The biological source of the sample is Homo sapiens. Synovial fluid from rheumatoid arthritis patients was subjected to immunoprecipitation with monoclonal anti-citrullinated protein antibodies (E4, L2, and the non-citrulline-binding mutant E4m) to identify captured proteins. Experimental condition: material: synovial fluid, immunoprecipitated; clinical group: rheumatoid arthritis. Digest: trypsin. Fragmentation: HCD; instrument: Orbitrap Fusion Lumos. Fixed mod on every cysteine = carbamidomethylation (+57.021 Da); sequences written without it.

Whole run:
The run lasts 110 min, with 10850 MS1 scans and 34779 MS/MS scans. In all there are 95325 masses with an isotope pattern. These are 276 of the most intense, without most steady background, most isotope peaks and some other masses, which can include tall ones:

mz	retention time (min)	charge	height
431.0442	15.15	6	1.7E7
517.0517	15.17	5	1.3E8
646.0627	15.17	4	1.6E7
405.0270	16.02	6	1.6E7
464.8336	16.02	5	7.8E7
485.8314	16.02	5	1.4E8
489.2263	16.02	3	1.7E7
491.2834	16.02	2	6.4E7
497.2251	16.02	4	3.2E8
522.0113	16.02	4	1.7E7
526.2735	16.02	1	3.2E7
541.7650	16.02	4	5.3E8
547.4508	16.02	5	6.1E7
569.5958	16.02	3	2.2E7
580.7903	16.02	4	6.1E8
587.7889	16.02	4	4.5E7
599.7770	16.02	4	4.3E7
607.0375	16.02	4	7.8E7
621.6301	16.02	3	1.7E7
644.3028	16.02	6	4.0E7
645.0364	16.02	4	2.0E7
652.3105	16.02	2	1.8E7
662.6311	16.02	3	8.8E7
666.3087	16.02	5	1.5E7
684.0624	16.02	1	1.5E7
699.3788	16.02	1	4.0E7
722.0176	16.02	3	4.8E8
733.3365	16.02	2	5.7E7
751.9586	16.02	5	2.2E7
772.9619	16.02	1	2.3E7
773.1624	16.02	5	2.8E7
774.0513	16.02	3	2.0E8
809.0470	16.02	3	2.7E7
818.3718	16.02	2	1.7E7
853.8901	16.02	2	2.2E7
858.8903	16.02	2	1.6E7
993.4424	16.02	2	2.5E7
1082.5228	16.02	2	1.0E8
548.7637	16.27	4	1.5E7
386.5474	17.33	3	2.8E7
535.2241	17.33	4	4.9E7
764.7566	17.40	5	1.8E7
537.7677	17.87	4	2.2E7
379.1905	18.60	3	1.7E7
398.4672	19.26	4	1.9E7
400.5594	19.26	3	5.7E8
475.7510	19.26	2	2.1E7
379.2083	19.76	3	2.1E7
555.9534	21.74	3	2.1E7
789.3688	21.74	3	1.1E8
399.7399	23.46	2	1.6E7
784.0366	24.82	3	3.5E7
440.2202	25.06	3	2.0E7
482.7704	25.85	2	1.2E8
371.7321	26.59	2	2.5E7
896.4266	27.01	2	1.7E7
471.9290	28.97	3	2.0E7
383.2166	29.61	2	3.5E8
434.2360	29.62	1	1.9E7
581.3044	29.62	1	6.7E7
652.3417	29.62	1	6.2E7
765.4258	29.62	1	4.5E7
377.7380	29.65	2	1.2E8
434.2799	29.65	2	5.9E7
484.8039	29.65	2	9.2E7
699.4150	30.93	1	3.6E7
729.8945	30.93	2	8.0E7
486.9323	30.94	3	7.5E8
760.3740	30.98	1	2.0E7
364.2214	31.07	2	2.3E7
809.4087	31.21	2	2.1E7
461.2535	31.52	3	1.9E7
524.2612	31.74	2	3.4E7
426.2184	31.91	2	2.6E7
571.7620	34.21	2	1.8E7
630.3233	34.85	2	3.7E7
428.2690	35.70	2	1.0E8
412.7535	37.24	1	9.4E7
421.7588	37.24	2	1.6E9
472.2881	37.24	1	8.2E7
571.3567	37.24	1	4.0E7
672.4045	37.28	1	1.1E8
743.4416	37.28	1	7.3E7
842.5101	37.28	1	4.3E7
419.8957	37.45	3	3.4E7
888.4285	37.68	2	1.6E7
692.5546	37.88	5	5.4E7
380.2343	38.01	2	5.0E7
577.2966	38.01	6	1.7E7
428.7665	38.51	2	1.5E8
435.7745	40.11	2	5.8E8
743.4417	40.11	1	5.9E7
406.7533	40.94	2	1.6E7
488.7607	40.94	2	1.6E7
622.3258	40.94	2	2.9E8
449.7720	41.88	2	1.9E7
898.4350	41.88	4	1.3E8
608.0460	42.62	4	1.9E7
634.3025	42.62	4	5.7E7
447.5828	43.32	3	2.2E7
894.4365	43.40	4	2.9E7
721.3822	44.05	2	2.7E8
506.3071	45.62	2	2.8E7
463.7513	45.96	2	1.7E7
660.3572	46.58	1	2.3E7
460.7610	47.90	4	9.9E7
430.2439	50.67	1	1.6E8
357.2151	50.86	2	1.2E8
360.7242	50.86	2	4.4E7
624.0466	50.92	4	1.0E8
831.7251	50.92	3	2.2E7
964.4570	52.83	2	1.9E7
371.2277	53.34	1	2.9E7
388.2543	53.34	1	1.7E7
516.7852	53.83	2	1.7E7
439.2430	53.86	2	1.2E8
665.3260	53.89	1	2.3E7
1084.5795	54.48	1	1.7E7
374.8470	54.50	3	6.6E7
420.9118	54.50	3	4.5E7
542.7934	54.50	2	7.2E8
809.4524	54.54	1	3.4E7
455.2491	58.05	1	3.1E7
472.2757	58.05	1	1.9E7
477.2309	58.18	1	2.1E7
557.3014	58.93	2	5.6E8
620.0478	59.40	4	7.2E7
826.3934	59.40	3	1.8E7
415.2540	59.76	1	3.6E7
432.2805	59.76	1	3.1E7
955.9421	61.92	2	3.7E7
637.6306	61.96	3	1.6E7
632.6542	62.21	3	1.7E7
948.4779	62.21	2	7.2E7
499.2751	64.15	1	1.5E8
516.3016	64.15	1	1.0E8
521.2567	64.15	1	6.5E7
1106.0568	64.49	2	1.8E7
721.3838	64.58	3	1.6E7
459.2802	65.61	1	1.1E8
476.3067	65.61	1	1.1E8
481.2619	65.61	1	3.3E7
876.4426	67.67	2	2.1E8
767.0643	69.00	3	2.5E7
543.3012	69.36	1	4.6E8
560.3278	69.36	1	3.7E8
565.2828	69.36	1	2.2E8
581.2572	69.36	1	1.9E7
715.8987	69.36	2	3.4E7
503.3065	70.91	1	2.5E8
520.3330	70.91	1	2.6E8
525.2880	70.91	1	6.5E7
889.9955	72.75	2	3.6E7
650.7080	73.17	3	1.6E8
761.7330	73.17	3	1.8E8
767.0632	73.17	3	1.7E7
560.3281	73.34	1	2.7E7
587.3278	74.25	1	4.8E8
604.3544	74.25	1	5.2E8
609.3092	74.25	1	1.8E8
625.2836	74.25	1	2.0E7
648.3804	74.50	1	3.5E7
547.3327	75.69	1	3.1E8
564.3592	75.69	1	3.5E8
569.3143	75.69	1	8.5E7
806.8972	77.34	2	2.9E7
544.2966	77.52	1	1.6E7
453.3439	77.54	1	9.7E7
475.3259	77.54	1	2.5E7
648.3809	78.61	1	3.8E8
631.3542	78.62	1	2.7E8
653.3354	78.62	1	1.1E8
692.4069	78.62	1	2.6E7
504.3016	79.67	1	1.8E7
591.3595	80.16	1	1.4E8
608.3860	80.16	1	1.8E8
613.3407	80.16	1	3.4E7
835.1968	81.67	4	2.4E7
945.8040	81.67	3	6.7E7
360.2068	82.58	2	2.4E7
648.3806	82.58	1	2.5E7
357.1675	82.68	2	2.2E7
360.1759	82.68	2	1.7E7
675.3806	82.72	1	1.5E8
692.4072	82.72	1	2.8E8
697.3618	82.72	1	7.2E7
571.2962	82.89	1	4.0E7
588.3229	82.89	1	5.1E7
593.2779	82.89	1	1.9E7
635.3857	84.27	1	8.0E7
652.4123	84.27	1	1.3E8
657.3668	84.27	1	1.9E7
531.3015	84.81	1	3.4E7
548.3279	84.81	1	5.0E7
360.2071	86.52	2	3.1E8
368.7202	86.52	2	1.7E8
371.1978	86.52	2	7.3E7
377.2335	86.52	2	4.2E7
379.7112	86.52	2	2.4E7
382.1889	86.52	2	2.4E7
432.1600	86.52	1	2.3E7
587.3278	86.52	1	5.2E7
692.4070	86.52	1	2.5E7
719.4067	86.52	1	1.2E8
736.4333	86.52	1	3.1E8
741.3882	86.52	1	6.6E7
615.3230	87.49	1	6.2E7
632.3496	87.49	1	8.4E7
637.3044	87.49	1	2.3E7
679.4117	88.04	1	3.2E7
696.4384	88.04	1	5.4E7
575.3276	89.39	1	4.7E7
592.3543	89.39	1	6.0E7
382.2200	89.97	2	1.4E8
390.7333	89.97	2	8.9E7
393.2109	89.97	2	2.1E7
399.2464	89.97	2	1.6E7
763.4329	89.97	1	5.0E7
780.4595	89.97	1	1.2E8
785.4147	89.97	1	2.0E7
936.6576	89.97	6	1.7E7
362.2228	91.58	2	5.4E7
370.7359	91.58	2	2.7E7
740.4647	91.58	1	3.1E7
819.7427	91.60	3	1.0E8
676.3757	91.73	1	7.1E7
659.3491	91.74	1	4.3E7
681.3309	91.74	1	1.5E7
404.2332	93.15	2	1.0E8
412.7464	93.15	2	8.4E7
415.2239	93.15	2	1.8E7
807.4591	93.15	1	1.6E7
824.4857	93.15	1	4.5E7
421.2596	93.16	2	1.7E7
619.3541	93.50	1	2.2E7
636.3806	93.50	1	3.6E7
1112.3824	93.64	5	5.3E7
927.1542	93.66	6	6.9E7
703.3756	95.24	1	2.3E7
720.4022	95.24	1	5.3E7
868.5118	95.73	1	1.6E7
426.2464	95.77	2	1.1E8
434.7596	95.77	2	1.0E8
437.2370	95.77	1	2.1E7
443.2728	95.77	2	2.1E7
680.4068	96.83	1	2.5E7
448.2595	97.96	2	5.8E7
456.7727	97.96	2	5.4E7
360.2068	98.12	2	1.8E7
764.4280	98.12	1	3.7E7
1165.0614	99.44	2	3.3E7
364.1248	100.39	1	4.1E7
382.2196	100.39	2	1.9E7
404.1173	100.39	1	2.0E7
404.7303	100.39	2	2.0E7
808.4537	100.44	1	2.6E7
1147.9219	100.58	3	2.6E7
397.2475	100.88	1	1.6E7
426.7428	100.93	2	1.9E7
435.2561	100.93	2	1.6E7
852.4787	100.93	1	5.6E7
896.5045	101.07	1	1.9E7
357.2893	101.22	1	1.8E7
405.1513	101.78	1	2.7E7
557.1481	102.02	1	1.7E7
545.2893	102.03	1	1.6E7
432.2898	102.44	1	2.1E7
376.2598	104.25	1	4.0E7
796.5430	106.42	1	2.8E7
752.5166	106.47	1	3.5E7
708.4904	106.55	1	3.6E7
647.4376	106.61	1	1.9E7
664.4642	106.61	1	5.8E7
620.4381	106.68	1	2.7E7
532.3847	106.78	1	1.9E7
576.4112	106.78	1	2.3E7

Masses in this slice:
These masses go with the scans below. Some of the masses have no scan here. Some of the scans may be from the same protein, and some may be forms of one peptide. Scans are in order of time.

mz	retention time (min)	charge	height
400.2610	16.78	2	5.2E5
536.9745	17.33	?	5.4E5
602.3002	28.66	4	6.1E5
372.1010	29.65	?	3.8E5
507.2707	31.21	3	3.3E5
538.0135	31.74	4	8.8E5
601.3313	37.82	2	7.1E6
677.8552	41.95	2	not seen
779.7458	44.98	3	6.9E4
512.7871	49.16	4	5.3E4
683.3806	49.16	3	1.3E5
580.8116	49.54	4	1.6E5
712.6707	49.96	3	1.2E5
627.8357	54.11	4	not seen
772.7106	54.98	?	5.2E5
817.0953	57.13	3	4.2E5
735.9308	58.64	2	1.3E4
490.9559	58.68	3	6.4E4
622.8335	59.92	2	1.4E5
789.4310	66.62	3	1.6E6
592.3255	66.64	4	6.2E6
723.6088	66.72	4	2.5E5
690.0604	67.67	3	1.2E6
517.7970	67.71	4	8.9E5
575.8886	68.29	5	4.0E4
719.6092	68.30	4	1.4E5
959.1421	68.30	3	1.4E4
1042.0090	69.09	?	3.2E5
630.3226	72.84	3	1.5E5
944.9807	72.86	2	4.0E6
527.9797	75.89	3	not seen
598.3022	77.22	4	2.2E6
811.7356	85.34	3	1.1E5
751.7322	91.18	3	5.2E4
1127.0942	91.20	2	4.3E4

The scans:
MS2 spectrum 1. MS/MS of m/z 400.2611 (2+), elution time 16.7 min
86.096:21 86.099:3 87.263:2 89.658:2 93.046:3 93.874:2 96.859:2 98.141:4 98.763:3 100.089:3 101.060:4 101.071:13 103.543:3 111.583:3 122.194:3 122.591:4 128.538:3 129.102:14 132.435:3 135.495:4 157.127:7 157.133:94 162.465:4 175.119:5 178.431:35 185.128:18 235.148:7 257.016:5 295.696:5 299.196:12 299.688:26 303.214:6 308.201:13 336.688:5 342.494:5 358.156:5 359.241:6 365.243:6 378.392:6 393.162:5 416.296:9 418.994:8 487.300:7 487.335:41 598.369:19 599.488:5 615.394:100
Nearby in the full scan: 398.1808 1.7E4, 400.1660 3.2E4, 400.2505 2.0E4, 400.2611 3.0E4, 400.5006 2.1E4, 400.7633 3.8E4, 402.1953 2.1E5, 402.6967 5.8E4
Annotation: 303.21 -> y2; 416.30 -> y3; 487.34 -> y4; 615.39 -> y5; 308.20 -> y5++; 185.13 -> b2; 129.10 -> y1-H2O; 598.37 -> y5-NH3; 299.69 -> y5-NH3++; 157.13 -> a2; 86.10 -> imm. L/I; 101.07 -> imm. Q
Ranked matches: {"AIQALRK": "90%"}
Protein: Apolipoprotein B-100 (APOB, P04114) (or a close relative)

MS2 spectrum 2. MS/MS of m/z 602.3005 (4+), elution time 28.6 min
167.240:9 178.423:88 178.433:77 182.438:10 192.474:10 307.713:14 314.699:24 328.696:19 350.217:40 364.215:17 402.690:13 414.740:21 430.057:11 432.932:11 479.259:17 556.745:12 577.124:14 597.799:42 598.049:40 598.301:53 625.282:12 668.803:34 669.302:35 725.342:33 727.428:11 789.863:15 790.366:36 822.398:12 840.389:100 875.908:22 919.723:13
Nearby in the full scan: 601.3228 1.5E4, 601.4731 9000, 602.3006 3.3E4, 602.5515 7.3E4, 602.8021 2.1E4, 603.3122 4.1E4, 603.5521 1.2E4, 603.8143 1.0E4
Annotation: 625.28 -> y10++; 668.80 -> y11++; 725.34 -> y12++; 789.86 -> y13++; 840.39 -> y14++; 875.91 -> y15++; 328.70 -> b6++; 727.43 -> b7; 364.22 -> b7++; 414.74 -> b8++; 479.26 -> b9++; 597.80 -> parent-H2O++++; 598.05 -> parent-NH3++++; 598.30 -> parent-NH3++++ isotope; 669.30 -> y11++ isotope
Ranked matches: {"TRKGNVATEISTERDLGQCDR": "90%"}
Protein: Apolipoprotein B-100 (APOB, P04114)

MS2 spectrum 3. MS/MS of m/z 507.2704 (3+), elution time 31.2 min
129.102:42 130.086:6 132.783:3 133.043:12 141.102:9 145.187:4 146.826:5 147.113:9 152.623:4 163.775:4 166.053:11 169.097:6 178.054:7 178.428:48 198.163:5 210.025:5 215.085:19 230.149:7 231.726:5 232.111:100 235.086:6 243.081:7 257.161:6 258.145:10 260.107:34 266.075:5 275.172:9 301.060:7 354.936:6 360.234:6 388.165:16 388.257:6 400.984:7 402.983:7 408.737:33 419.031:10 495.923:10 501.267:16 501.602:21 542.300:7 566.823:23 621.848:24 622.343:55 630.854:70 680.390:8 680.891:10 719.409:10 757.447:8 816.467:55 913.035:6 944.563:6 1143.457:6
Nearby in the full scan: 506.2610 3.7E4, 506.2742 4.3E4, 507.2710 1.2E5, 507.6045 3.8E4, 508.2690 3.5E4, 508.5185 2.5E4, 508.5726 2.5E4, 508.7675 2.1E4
Annotation: 147.11 -> y1; 275.17 -> y2; 388.26 -> y3; 719.41 -> y6; 816.47 -> y7; 408.74 -> y7++; 944.56 -> y8; 566.82 -> y10++; 630.85 -> y11++; 680.39 -> y12++; 260.11 -> b2; 388.17 -> b3; 129.10 -> y1-H2O; 130.09 -> y1-NH3; 257.16 -> y2-H2O; 258.15 -> y2-NH3; 621.85 -> y11-H2O++; 622.34 -> y11-NH3++; 133.04 -> a1; 232.11 -> a2; 501.60 -> parent-NH3+++; 230.15 -> internal TK; 542.30 -> internal PSLMI; 680.89 -> y12++ isotope
Ranked matches: {"CVQSTKPSLMIQK": "99%"}
Protein: Apolipoprotein B-100 (APOB, P04114)

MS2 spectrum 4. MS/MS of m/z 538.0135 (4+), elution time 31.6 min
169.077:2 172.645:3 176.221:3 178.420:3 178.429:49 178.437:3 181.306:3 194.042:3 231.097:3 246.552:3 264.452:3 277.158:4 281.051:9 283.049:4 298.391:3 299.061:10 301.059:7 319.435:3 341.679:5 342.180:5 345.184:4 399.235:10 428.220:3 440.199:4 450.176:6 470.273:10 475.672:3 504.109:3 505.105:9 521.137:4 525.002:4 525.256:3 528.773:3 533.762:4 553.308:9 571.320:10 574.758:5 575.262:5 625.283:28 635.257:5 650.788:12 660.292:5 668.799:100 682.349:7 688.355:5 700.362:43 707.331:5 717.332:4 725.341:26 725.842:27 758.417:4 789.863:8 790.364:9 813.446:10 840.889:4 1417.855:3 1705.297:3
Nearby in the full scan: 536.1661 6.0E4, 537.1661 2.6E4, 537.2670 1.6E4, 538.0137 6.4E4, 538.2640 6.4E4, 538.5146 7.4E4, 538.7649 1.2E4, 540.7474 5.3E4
Relative to scan 2, this peptide measures about 257.15 Da lighter. Shared peaks include scan 2's y10++, y11++, y12++ and y13++. Moved by the same mass: that scan's b7 to 470.27 (b5 here).
Annotation: 450.18 -> y3; 635.26 -> y5; 574.76 -> y9++; 625.28 -> y10++; 668.80 -> y11++; 725.34 -> y12++; 789.86 -> y13++; 399.24 -> b4; 470.27 -> b5; 571.32 -> b6; 700.36 -> b7; 813.45 -> b8; 660.29 -> y11-NH3++; 553.31 -> b6-H2O; 277.16 -> b6-H2O++; 682.35 -> b7-H2O; 341.68 -> b7-H2O++; 231.10 -> internal TE; 342.18 -> internal GNVA; 575.26 -> y9++ isotope; 725.84 -> y12++ isotope; 790.36 -> y13++ isotope
Ranked matches: {"KGNVATEISTERDLGQCDR": "99%"}
Protein: Apolipoprotein B-100 (APOB, P04114)

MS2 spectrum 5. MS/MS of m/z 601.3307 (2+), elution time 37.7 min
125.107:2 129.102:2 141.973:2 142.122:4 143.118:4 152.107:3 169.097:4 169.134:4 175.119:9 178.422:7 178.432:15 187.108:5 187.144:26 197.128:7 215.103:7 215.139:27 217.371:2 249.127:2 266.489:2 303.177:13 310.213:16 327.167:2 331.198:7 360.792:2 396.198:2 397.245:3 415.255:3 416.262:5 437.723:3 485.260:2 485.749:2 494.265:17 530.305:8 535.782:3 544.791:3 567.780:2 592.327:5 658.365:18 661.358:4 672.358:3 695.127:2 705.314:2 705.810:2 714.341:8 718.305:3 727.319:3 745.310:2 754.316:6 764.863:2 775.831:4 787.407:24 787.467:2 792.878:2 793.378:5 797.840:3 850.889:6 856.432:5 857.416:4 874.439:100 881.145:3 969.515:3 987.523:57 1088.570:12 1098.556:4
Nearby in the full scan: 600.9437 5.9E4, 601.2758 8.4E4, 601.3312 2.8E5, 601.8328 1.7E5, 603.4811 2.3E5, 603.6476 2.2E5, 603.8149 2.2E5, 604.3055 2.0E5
Annotation: 175.12 -> y1; 303.18 -> y2; 416.26 -> y3; 530.31 -> y4; 658.37 -> y5; 787.41 -> y6; 874.44 -> y7; 437.72 -> y7++; 987.52 -> y8; 494.27 -> y8++; 1088.57 -> y9; 544.79 -> y9++; 215.14 -> b2; 415.26 -> b4; 672.36 -> b6; 856.43 -> y7-H2O; 857.42 -> y7-NH3; 969.52 -> y8-H2O; 485.26 -> y8-H2O++; 485.75 -> y8-NH3++; 535.78 -> y9-H2O++; 197.13 -> b2-H2O; 310.21 -> b3-H2O; 397.25 -> b4-H2O; 187.14 -> a2; 592.33 -> parent-H2O++
Ranked matches: {"LTISEQNIQR": "99%"}
Protein: Apolipoprotein B-100 (APOB, P04114)

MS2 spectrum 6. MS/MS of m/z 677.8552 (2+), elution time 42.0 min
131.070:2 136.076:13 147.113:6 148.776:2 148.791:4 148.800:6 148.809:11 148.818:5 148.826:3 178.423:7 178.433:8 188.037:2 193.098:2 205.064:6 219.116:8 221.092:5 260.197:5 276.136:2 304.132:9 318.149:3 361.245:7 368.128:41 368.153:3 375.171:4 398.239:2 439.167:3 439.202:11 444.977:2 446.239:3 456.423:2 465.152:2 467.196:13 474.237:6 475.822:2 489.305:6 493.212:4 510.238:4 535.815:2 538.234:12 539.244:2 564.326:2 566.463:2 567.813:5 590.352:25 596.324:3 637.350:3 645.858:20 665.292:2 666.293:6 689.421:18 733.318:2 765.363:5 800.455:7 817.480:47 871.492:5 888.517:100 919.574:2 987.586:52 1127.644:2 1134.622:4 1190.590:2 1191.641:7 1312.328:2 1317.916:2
Annotation: 147.11 -> y1; 260.20 -> y2; 361.25 -> y3; 489.31 -> y4; 590.35 -> y5; 689.42 -> y6; 817.48 -> y7; 888.52 -> y8; 987.59 -> y9; 1134.62 -> y10; 567.81 -> y10++; 1191.64 -> y11; 596.32 -> y11++; 221.09 -> b2; 368.13 -> b3; 467.20 -> b4; 538.23 -> b5; 666.29 -> b6; 765.36 -> b7; 800.46 -> y7-NH3; 871.49 -> y8-NH3; 535.82 -> y10-CH4SO++; 1127.64 -> y11-CH4SO; 564.33 -> y11-CH4SO++; 304.13 -> b3-CH4SO; 474.24 -> b5-CH4SO; 1190.59 -> b11-H2O; 193.10 -> a2; 439.20 -> a4; 510.24 -> a5; 645.86 -> parent-CH4SO++; 205.06 -> internal GM(+15.99); 318.15 -> internal M(+15.99)VA; 375.17 -> internal GM(+15.99)VA; 398.24 -> internal VAQV; 136.08 -> imm. Y
Ranked matches: {"YGM(+15.99)VAQVTQTLK": "99%"}
Protein: Apolipoprotein B-100 (APOB, P04114)

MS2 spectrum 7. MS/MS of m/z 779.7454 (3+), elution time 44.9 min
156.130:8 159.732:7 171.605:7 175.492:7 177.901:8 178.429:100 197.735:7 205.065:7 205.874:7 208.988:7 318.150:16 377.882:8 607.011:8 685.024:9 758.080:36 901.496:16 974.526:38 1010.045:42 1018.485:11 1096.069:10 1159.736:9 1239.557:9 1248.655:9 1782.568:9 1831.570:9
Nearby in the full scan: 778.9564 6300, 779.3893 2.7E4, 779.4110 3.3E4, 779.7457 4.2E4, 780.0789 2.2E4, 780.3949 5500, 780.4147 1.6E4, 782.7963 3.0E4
Annotation: 974.53 -> y18++; 1010.05 -> y19++; 205.07 -> b2; 318.15 -> b3; 1239.56 -> b12-NH3; 758.08 -> parent-CH4SO+++
Ranked matches: {"M(+15.99)GLAFESTKSTSPPKQAEAVLK with an M+1 precursor": "60%", "anything else": "40%"}
Protein: Apolipoprotein B-100 (APOB, P04114), if the peptide is right

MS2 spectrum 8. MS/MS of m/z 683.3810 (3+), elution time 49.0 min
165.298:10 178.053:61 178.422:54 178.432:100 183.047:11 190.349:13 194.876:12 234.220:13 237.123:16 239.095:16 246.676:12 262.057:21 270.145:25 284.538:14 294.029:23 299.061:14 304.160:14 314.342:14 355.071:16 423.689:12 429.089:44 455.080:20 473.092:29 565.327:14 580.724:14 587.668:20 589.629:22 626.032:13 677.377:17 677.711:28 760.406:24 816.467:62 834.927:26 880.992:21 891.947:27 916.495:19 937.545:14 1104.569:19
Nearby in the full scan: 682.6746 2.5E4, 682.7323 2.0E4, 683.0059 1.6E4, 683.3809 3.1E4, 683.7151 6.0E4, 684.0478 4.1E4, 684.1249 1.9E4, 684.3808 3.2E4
Annotation: 816.47 -> y7; 760.41 -> y13++; 880.99 -> y15++; 587.67 -> y15+++; 937.55 -> y16++; 916.50 -> b8; 1104.57 -> b10; 270.15 -> b3-H2O; 677.38 -> parent-H2O+++; 677.71 -> parent-NH3+++
Ranked matches: {"SSILKCVQSTKPSLMIQK": "90%"}
Protein: Apolipoprotein B-100 (APOB, P04114)

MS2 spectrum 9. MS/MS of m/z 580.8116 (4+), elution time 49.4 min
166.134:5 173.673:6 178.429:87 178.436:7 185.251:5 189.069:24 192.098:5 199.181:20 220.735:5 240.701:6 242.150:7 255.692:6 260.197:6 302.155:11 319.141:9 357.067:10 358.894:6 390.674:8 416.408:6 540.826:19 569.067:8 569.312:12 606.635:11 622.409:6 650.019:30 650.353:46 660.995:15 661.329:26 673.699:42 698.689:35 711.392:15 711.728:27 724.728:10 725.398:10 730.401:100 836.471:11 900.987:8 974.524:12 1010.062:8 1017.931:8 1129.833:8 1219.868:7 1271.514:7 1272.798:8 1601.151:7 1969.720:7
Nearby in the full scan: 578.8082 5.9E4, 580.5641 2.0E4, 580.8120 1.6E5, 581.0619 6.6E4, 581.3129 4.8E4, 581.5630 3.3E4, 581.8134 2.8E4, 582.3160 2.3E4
Annotation: 260.20 -> y2; 540.83 -> y10++; 836.47 -> y16++; 900.99 -> y17++; 974.52 -> y18++; 650.02 -> y18+++; 673.70 -> y19+++; 711.39 -> y20+++; 730.40 -> y21+++; 189.07 -> b2; 302.16 -> b3; 242.15 -> internal GLA; 650.35 -> y18+++ isotope; 711.73 -> y20+++ isotope
Ranked matches: {"MGLAFESTKSTSPPKQAEAVLK": "90%"}
Protein: Apolipoprotein B-100 (APOB, P04114)

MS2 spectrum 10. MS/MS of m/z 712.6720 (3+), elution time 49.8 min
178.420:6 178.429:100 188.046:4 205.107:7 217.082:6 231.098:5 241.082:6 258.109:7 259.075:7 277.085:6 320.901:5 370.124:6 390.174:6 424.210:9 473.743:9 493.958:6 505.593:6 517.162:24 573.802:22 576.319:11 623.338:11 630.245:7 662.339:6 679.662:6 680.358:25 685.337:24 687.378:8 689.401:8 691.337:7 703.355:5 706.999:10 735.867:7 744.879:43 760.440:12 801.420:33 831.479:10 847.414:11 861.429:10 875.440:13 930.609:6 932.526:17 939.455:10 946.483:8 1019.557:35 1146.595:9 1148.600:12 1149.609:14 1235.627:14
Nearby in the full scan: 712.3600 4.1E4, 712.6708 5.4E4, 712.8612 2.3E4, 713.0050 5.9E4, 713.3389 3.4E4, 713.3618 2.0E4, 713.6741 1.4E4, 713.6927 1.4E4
Annotation: 687.38 -> y6; 847.41 -> y7; 424.21 -> y7++; 946.48 -> y8; 473.74 -> y8++; 1146.60 -> y10; 573.80 -> y10++; 623.34 -> y11++; 680.36 -> y12++; 744.88 -> y13++; 801.42 -> y14++; 939.46 -> y16++; 735.87 -> y13-H2O++; 241.08 -> b2-H2O; 370.12 -> b3-H2O; 517.16 -> b4-H2O; 630.25 -> b5-H2O; 231.10 -> a2; 691.34 -> parent-CH4SO+++; 707.00 -> parent-NH3+++; 259.08 -> internal EM(+15.99)-H2O; 277.09 -> internal EM(+15.99)
Ranked matches: {"EEEM(+15.99)LENVSLVCPKDATR": "99%"}
Protein: Apolipoprotein B-100 (APOB, P04114)

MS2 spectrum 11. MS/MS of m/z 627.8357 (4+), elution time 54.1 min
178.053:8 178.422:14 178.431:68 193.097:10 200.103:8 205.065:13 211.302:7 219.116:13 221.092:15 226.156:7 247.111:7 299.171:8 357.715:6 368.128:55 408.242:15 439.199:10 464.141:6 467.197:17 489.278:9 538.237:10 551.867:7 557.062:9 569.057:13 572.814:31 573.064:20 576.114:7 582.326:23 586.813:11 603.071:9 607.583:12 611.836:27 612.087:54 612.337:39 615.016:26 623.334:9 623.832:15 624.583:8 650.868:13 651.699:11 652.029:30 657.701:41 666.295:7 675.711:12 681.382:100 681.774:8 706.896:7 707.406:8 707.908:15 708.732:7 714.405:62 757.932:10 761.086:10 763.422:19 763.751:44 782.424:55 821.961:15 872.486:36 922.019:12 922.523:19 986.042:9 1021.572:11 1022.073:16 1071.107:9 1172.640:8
Against scan 6, the neutral mass is about 1153.62 Da heavier. Shared peaks include that scan's b2, b3, b4, b5 and b6.
Annotation: 489.28 -> y4; 357.72 -> y6++; 408.24 -> y7++; 1172.64 -> y10; 586.81 -> y10++; 650.87 -> y11++; 707.41 -> y12++; 757.93 -> y13++; 821.96 -> y14++; 872.49 -> y15++; 922.02 -> y16++; 615.02 -> y16+++; 986.04 -> y17++; 657.70 -> y17+++; 1021.57 -> y18++; 681.38 -> y18+++; 1071.11 -> y19++; 714.41 -> y19+++; 763.42 -> y20+++; 572.81 -> y20++++; 782.42 -> y21+++; 221.09 -> b2; 368.13 -> b3; 467.20 -> b4; 538.24 -> b5; 666.30 -> b6; 193.10 -> a2; 439.20 -> a4; 611.84 -> parent-CH4SO++++; 623.33 -> parent-H2O++++; 200.10 -> internal AQ; 205.07 -> internal GM(+15.99); 219.12 -> internal M(+15.99)V-CO; 226.16 -> internal PK; 247.11 -> internal M(+15.99)V; 299.17 -> internal VAQ; 573.06 -> y20++++ isotope; 612.09 -> parent-CH4SO++++ isotope; 612.34 -> parent-CH4SO++++ 2nd isotope; 763.75 -> y20+++ isotope; 922.52 -> y16++ isotope; 1022.07 -> y18++ isotope
Ranked matches: {"YGM(+15.99)VAQVTQTLKLEDTPKINSR": "99%"}
Protein: Apolipoprotein B-100 (APOB, P04114)

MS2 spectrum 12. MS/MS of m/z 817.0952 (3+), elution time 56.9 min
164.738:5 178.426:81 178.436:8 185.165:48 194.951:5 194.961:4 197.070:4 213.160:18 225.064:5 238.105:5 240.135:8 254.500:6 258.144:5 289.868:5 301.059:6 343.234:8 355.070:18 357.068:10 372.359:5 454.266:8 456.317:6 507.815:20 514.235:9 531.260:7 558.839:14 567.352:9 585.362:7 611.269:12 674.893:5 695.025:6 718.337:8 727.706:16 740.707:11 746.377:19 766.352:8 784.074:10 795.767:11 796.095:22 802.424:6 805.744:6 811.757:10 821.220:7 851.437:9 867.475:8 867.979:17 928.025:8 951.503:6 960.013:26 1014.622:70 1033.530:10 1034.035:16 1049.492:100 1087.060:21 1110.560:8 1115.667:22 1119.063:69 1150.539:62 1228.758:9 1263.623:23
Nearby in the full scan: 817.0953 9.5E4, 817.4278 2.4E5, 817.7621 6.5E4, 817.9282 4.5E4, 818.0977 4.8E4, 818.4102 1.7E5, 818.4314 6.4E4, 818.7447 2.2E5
Annotation: 1014.62 -> y9; 507.82 -> y9++; 1115.67 -> y10; 1228.76 -> y11; 867.48 -> y15++; 960.01 -> y17++; 1033.53 -> y18++; 1119.06 -> y20++; 746.38 -> y20+++; 784.07 -> y21+++; 213.16 -> b2; 531.26 -> b5; 951.50 -> y17-NH3++; 1087.06 -> y20-CH4SO++; 1110.56 -> y20-NH3++; 514.24 -> b5-NH3; 185.17 -> a2; 795.77 -> parent-CH4SO+++; 796.10 -> parent-CH4SO+++ isotope; 867.98 -> y15++ isotope; 1034.04 -> y18++ isotope
Ranked matches: {"VIGNM(+15.99)GQTM(+15.99)EQLTPELKSSILK": "90%"}
Protein: Apolipoprotein B-100 (APOB, P04114)

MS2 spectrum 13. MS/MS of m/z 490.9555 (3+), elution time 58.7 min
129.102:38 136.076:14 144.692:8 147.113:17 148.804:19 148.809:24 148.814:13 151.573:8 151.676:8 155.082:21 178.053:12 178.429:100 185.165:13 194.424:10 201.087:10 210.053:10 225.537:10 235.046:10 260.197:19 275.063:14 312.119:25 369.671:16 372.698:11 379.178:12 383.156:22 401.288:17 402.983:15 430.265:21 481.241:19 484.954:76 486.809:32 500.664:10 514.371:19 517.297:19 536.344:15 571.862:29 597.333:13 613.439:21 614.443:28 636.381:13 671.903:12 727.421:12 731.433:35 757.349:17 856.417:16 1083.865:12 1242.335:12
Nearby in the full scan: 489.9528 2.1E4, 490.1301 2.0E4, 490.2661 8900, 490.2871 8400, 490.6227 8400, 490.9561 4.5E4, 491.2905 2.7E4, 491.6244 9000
Annotation: 147.11 -> y1; 260.20 -> y2; 517.30 -> y4; 731.43 -> y6; 430.27 -> y7++; 486.81 -> y8++; 536.34 -> y9++; 571.86 -> y10++; 636.38 -> y11++; 671.90 -> y12++; 129.10 -> y1-H2O; 312.12 -> b3-NH3; 383.16 -> b4-NH3; 481.24 -> b5-H2O; 597.33 -> b11-H2O++; 484.95 -> parent-H2O+++
Ranked matches: {"QAEAVLKTLQELK": "99%"}
Protein: Apolipoprotein B-100 (APOB, P04114)

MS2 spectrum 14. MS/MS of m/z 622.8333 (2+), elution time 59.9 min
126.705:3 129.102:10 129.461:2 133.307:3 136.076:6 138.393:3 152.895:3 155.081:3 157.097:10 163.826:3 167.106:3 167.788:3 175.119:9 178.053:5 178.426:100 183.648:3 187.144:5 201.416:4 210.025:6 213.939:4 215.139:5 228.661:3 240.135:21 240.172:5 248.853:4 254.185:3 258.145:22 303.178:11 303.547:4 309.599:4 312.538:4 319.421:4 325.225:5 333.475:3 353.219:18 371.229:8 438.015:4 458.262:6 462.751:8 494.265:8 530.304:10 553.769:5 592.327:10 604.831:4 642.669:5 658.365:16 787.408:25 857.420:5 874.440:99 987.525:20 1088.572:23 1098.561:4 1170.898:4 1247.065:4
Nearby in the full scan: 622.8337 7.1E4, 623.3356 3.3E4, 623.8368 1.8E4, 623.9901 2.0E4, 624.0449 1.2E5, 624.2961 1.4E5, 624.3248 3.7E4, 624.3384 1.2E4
Compared with scan 5, the neutral mass is about 43.01 Da heavier. The peaks in common include that scan's y2, y4, y5, y6, y7, y8, y8++ and y9. Shifted by that mass: that scan's b2 to 258.15, b4 to 458.26.
Annotation: 175.12 -> y1; 303.18 -> y2; 530.30 -> y4; 658.37 -> y5; 787.41 -> y6; 874.44 -> y7; 987.53 -> y8; 494.27 -> y8++; 1088.57 -> y9; 157.10 -> b1; 258.15 -> b2; 371.23 -> b3; 458.26 -> b4; 857.42 -> y7-NH3; 240.14 -> b2-H2O; 353.22 -> b3-H2O; 129.10 -> a1; 187.14 -> internal TI-CO; 215.14 -> internal TI
Ranked matches: {"(+43.01)-LTISEQNIQR": "85%", "anything else": "15%"}
Protein: Apolipoprotein B-100 (APOB, P04114)

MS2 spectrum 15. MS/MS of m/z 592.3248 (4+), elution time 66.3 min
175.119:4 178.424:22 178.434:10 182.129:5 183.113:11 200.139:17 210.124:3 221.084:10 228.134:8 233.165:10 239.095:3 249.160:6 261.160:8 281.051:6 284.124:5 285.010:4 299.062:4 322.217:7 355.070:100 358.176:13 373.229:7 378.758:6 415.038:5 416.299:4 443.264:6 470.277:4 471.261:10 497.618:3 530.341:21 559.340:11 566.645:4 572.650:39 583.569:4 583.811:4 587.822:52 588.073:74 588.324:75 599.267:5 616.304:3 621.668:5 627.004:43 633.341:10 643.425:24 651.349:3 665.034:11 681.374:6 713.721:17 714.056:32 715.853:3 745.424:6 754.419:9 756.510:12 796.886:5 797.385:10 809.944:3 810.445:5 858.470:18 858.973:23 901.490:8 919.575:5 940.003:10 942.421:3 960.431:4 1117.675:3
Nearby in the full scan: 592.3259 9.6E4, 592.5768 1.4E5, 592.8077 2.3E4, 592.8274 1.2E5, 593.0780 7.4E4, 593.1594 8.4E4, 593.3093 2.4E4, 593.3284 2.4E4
Annotation: 175.12 -> y1; 416.30 -> y3; 530.34 -> y4; 643.43 -> y5; 322.22 -> y5++; 756.51 -> y6; 378.76 -> y6++; 919.58 -> y7; 1117.68 -> y9; 559.34 -> y9++; 373.23 -> y9+++; 681.37 -> y11++; 745.42 -> y12++; 809.94 -> y13++; 858.47 -> y14++; 572.65 -> y14+++; 940.00 -> y15++; 627.00 -> y15+++; 713.72 -> y17+++; 228.13 -> b2; 651.35 -> b5; 210.12 -> b2-H2O; 358.18 -> b3-NH3; 470.28 -> b4-H2O; 471.26 -> b4-NH3; 633.34 -> b5-H2O; 616.30 -> b10-H2O++; 796.89 -> b13-H2O++; 797.39 -> b13-NH3++; 200.14 -> a2; 587.82 -> parent-H2O++++; 588.07 -> parent-NH3++++; 233.17 -> internal FL-CO; 261.16 -> internal FL; 599.27 -> internal PEKDE; 588.32 -> parent-NH3++++ isotope; 714.06 -> y17+++ isotope; 810.45 -> y13++ isotope; 858.97 -> y14++ isotope
Ranked matches: {"QVFLYPEKDEPTYILNIKR": "99%"}
Protein: Apolipoprotein B-100 (APOB, P04114)

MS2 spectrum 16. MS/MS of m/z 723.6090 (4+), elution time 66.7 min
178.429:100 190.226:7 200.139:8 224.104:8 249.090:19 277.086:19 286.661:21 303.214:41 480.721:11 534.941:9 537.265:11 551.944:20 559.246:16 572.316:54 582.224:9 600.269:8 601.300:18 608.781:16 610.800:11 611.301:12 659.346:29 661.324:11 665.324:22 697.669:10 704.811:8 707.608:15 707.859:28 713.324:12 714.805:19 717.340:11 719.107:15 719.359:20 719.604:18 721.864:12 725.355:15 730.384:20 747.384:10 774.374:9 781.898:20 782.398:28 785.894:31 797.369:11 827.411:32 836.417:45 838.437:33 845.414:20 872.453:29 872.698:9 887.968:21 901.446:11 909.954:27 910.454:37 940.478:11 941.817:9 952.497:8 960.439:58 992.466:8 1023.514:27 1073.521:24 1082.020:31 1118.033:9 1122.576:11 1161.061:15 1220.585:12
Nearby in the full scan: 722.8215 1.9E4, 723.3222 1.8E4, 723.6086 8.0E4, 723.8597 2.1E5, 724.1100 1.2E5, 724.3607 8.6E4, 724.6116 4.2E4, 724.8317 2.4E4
Annotation: 303.21 -> y2; 572.32 -> y5; 286.66 -> y5++; 659.35 -> y6; 730.38 -> y7; 845.41 -> y8; 960.44 -> y9; 480.72 -> y9++; 1073.52 -> y10; 537.27 -> y10++; 1220.59 -> y11; 610.80 -> y11++; 661.32 -> y12++; 725.36 -> y13++; 781.90 -> y14++; 838.44 -> y15++; 887.97 -> y16++; 952.50 -> y17++; 872.45 -> y23+++; 277.09 -> b2; 559.25 -> b9++; 608.78 -> b10++; 665.32 -> b11++; 721.86 -> b12++; 785.89 -> b13++; 836.42 -> b14++; 909.95 -> b15++; 827.41 -> y8-H2O; 600.27 -> b10-NH3++; 901.45 -> b15-NH3++; 249.09 -> a2; 707.61 -> parent-CH4SO++++; 719.11 -> parent-H2O++++; 719.36 -> parent-NH3++++; 611.30 -> y11++ isotope; 707.86 -> parent-CH4SO++++ isotope; 719.60 -> parent-NH3++++ isotope; 782.40 -> y14++ isotope; 910.45 -> b15++ isotope
Ranked matches: {"M(+15.99)EPKDKDQEVLLQTFLDDASPGDKR": "99%"}
Protein: Apolipoprotein B-100 (APOB, P04114)

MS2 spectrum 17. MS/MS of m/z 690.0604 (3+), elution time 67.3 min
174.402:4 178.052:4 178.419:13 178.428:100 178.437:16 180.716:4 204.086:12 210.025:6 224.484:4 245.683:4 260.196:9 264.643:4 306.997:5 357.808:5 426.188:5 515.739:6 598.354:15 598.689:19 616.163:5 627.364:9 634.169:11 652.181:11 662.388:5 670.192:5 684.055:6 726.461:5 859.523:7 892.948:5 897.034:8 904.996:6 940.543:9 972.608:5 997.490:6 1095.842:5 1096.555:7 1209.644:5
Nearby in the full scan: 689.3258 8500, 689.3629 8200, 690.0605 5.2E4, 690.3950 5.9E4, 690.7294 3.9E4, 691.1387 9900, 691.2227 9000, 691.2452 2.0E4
Annotation: 260.20 -> y2; 859.52 -> y7; 972.61 -> y8; 897.03 -> y16++; 598.35 -> y16+++; 940.54 -> y17++; 627.36 -> y17+++; 997.49 -> b10; 1096.56 -> b11; 1209.64 -> b12; 905.00 -> b17++; 684.06 -> parent-H2O+++; 598.69 -> y16+++ isotope
Ranked matches: {"STSPPKQAEAVLKTLQELK": "90%"}
Protein: Apolipoprotein B-100 (APOB, P04114)

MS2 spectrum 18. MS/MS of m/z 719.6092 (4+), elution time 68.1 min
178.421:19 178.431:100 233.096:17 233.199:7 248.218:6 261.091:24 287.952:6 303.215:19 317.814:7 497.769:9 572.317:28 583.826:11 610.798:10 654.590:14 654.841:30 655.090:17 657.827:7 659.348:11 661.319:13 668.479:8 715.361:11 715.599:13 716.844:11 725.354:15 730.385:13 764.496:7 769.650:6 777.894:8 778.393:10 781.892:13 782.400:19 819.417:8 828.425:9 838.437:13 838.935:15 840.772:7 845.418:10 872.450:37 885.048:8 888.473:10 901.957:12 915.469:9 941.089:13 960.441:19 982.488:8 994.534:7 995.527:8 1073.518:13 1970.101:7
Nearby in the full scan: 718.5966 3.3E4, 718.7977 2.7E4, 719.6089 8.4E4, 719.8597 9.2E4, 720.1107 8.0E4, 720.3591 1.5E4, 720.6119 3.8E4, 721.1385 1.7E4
Compared with scan 16, the neutral mass is about 16.00 Da lighter. The peaks in common include that scan's y9, y10, y11++, y12++, y13++, y14++, y15++ and y23+++. Moved by the same mass, divided by the ion's charge: scan 16's b2 to 261.09, b13++ to 777.89, b14++ to 828.43, b15++ to 901.96.
Annotation: 303.22 -> y2; 572.32 -> y5; 659.35 -> y6; 730.39 -> y7; 845.42 -> y8; 960.44 -> y9; 1073.52 -> y10; 610.80 -> y11++; 661.32 -> y12++; 725.35 -> y13++; 781.89 -> y14++; 838.44 -> y15++; 872.45 -> y23+++; 654.59 -> y23++++; 915.47 -> y24+++; 261.09 -> b2; 777.89 -> b13++; 828.43 -> b14++; 901.96 -> b15++; 716.84 -> y13-NH3++; 819.42 -> b14-H2O++; 233.10 -> a2; 715.36 -> parent-NH3++++; 654.84 -> y23++++ isotope; 655.09 -> y23++++ 2nd isotope; 778.39 -> b13++ isotope; 782.40 -> y14++ isotope; 838.94 -> y15++ isotope
Ranked matches: {"MEPKDKDQEVLLQTFLDDASPGDKR": "99%"}
Protein: Apolipoprotein B-100 (APOB, P04114)

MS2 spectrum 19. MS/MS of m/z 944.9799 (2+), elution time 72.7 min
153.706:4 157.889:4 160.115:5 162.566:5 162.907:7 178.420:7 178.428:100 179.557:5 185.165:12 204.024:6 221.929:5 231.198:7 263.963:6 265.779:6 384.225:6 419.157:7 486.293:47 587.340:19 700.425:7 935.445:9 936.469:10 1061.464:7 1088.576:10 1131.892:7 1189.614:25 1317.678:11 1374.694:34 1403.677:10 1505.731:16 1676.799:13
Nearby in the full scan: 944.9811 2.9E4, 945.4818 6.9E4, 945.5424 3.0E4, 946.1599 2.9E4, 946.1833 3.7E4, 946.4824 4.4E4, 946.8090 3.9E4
Annotation: 486.29 -> y4; 587.34 -> y5; 700.43 -> y6; 1088.58 -> y9; 1189.61 -> y10; 1317.68 -> y11; 1374.69 -> y12; 1505.73 -> y13; 1676.80 -> y15; 384.23 -> b4; 1403.68 -> b13; 185.17 -> a2; 936.47 -> parent-NH3++
Ranked matches: {"VIGNMGQTMEQLTPELK": "99%"}
Protein: Apolipoprotein B-100 (APOB, P04114)

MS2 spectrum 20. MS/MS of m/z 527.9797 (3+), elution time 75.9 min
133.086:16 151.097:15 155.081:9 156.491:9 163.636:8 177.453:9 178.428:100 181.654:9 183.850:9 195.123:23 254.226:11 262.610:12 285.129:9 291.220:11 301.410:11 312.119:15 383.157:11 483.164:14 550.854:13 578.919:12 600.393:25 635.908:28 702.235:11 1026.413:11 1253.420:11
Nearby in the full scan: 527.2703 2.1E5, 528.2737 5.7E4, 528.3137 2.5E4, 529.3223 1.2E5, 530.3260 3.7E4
Annotation: 550.85 -> y9++; 600.39 -> y10++; 635.91 -> y11++; 312.12 -> b3; 383.16 -> b4; 155.08 -> a2
Ranked matches: {"(-17.03)-QAEAVLKTLQELKK": "60%", "anything else": "40%"}
Protein: Apolipoprotein B-100 (APOB, P04114), if the peptide is right

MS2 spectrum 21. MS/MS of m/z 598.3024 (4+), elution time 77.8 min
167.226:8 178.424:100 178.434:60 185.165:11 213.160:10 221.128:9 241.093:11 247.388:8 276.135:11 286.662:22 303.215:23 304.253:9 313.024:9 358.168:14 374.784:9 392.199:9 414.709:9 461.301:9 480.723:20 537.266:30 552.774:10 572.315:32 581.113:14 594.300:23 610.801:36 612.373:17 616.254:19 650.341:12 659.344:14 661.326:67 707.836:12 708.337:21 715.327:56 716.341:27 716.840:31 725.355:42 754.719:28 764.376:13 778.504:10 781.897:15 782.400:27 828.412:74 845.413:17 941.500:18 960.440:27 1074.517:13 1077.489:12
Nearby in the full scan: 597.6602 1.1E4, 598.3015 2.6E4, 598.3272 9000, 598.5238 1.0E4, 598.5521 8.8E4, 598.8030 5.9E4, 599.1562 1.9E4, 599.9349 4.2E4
Relative to scan 18, the neutral mass is about 485.23 Da lighter. Recurring here: that scan's y5, y6, y8, y9, y11++, y12++, y13++ and y14++.
Annotation: 303.22 -> y2; 572.32 -> y5; 286.66 -> y5++; 659.34 -> y6; 845.41 -> y8; 960.44 -> y9; 480.72 -> y9++; 537.27 -> y10++; 610.80 -> y11++; 661.33 -> y12++; 725.36 -> y13++; 781.90 -> y14++; 616.25 -> b5; 715.33 -> b6; 358.17 -> b6++; 828.41 -> b7; 414.71 -> b7++; 941.50 -> b8; 716.84 -> y13-NH3++; 650.34 -> b11-H2O++; 185.17 -> internal VL-CO; 213.16 -> internal VL; 782.40 -> y14++ isotope
Ranked matches: {"DKDQEVLLQTFLDDASPGDKR": "99%"}
Protein: Apolipoprotein B-100 (APOB, P04114)

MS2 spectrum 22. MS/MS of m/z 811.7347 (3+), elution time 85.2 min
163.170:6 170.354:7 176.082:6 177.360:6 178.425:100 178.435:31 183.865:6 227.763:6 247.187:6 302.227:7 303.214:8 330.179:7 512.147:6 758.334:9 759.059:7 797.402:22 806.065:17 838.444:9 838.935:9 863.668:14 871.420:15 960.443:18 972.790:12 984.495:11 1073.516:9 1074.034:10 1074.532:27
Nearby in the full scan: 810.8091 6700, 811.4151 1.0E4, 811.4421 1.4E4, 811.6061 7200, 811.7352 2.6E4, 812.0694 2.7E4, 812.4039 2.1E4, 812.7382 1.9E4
Annotation: 303.21 -> y2; 330.18 -> y6++; 960.44 -> y9; 1073.52 -> y10; 838.44 -> y15++; 1074.03 -> y19++; 759.06 -> y20+++; 758.33 -> b6; 871.42 -> b7; 984.50 -> b8; 806.07 -> parent-NH3+++
Ranked matches: {"(+43.01)-DKDQEVLLQTFLDDASPGDKR": "35%", "anything else": "65%"}
Protein: Apolipoprotein B-100 (APOB, P04114), if the peptide is right

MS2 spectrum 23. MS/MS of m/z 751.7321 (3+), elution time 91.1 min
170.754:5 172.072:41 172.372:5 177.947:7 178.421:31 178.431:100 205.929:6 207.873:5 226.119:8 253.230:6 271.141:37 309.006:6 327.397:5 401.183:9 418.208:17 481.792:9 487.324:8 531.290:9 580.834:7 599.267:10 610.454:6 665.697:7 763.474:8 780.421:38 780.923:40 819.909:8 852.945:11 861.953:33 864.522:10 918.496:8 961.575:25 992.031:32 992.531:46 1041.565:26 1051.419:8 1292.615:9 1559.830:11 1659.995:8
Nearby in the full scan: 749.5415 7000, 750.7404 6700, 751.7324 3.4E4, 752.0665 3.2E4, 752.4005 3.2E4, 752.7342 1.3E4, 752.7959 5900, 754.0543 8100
Annotation: 487.32 -> y4; 763.47 -> y6; 864.52 -> y7; 961.58 -> y8; 1559.83 -> y13; 780.42 -> y13++; 861.95 -> y14++; 918.50 -> y15++; 992.03 -> y16++; 1041.57 -> y17++; 172.07 -> b1; 271.14 -> b2; 418.21 -> b3; 531.29 -> b4; 1292.62 -> b10; 852.95 -> y14-H2O++; 401.18 -> b3-NH3; 599.27 -> internal PEKDE; 780.92 -> y13++ isotope; 992.53 -> y16++ isotope
Ranked matches: {"(+43.01)-QVFLYPEKDEPTYILNIK": "90%"}
Protein: Apolipoprotein B-100 (APOB, P04114)

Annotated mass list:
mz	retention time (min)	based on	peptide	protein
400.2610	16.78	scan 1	AIQALRK	APOB (or a close relative)
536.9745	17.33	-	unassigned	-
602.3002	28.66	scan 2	TRKGNVATEISTERDLGQCDR	APOB
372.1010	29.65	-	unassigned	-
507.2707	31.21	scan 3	CVQSTKPSLMIQK	APOB
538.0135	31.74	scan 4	KGNVATEISTERDLGQCDR	APOB
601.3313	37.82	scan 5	LTISEQNIQR	APOB
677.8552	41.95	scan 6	YGM(+15.99)VAQVTQTLK	APOB
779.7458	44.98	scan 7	M(+15.99)GLAFESTKSTSPPKQAEAVLK with an M+1 precursor (uncertain)	APOB, if the peptide is right
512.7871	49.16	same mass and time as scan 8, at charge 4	SSILKCVQSTKPSLMIQK	APOB
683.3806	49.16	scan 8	SSILKCVQSTKPSLMIQK	APOB
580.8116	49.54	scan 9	MGLAFESTKSTSPPKQAEAVLK	APOB
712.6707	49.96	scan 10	EEEM(+15.99)LENVSLVCPKDATR	APOB
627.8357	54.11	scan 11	YGM(+15.99)VAQVTQTLKLEDTPKINSR	APOB
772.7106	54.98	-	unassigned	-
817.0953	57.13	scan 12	VIGNM(+15.99)GQTM(+15.99)EQLTPELKSSILK	APOB
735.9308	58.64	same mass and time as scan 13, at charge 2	QAEAVLKTLQELK	APOB
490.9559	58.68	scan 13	QAEAVLKTLQELK	APOB
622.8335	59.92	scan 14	(+43.01)-LTISEQNIQR	APOB
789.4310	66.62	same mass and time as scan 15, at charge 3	QVFLYPEKDEPTYILNIKR	APOB
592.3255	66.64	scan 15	QVFLYPEKDEPTYILNIKR	APOB
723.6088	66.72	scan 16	M(+15.99)EPKDKDQEVLLQTFLDDASPGDKR	APOB
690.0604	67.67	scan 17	STSPPKQAEAVLKTLQELK	APOB
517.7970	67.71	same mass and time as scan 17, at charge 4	STSPPKQAEAVLKTLQELK	APOB
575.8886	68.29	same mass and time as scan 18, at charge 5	MEPKDKDQEVLLQTFLDDASPGDKR	APOB
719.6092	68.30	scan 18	MEPKDKDQEVLLQTFLDDASPGDKR	APOB
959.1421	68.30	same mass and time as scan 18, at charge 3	MEPKDKDQEVLLQTFLDDASPGDKR	APOB
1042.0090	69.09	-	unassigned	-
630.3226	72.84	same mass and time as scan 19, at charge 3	VIGNMGQTMEQLTPELK	APOB
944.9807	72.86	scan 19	VIGNMGQTMEQLTPELK	APOB
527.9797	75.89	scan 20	(-17.03)-QAEAVLKTLQELKK (uncertain)	APOB, if the peptide is right
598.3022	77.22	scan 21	DKDQEVLLQTFLDDASPGDKR	APOB
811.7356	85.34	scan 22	(+43.01)-DKDQEVLLQTFLDDASPGDKR (only a guess)	APOB, if the peptide is right
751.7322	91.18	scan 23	(+43.01)-QVFLYPEKDEPTYILNIK	APOB
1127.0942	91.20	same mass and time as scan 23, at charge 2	(+43.01)-QVFLYPEKDEPTYILNIK	APOB

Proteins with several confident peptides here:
- Scans 1, 2, 3, 4, 5, 6, 8, 9, 10, 11, 12, 13, 14, 15, 16, 17, 18, 19, 21 and 23: 18 peptides of Apolipoprotein B-100 (APOB, P04114). These scans cover residues 28-45, 140-158, 194-214, 276-297, 306-333, 335-344, 491-525 and 527-558 of its 4563 residues. 1 of the peptides could also come from a close relative. Scans 7, 20 and 22 may belong here too.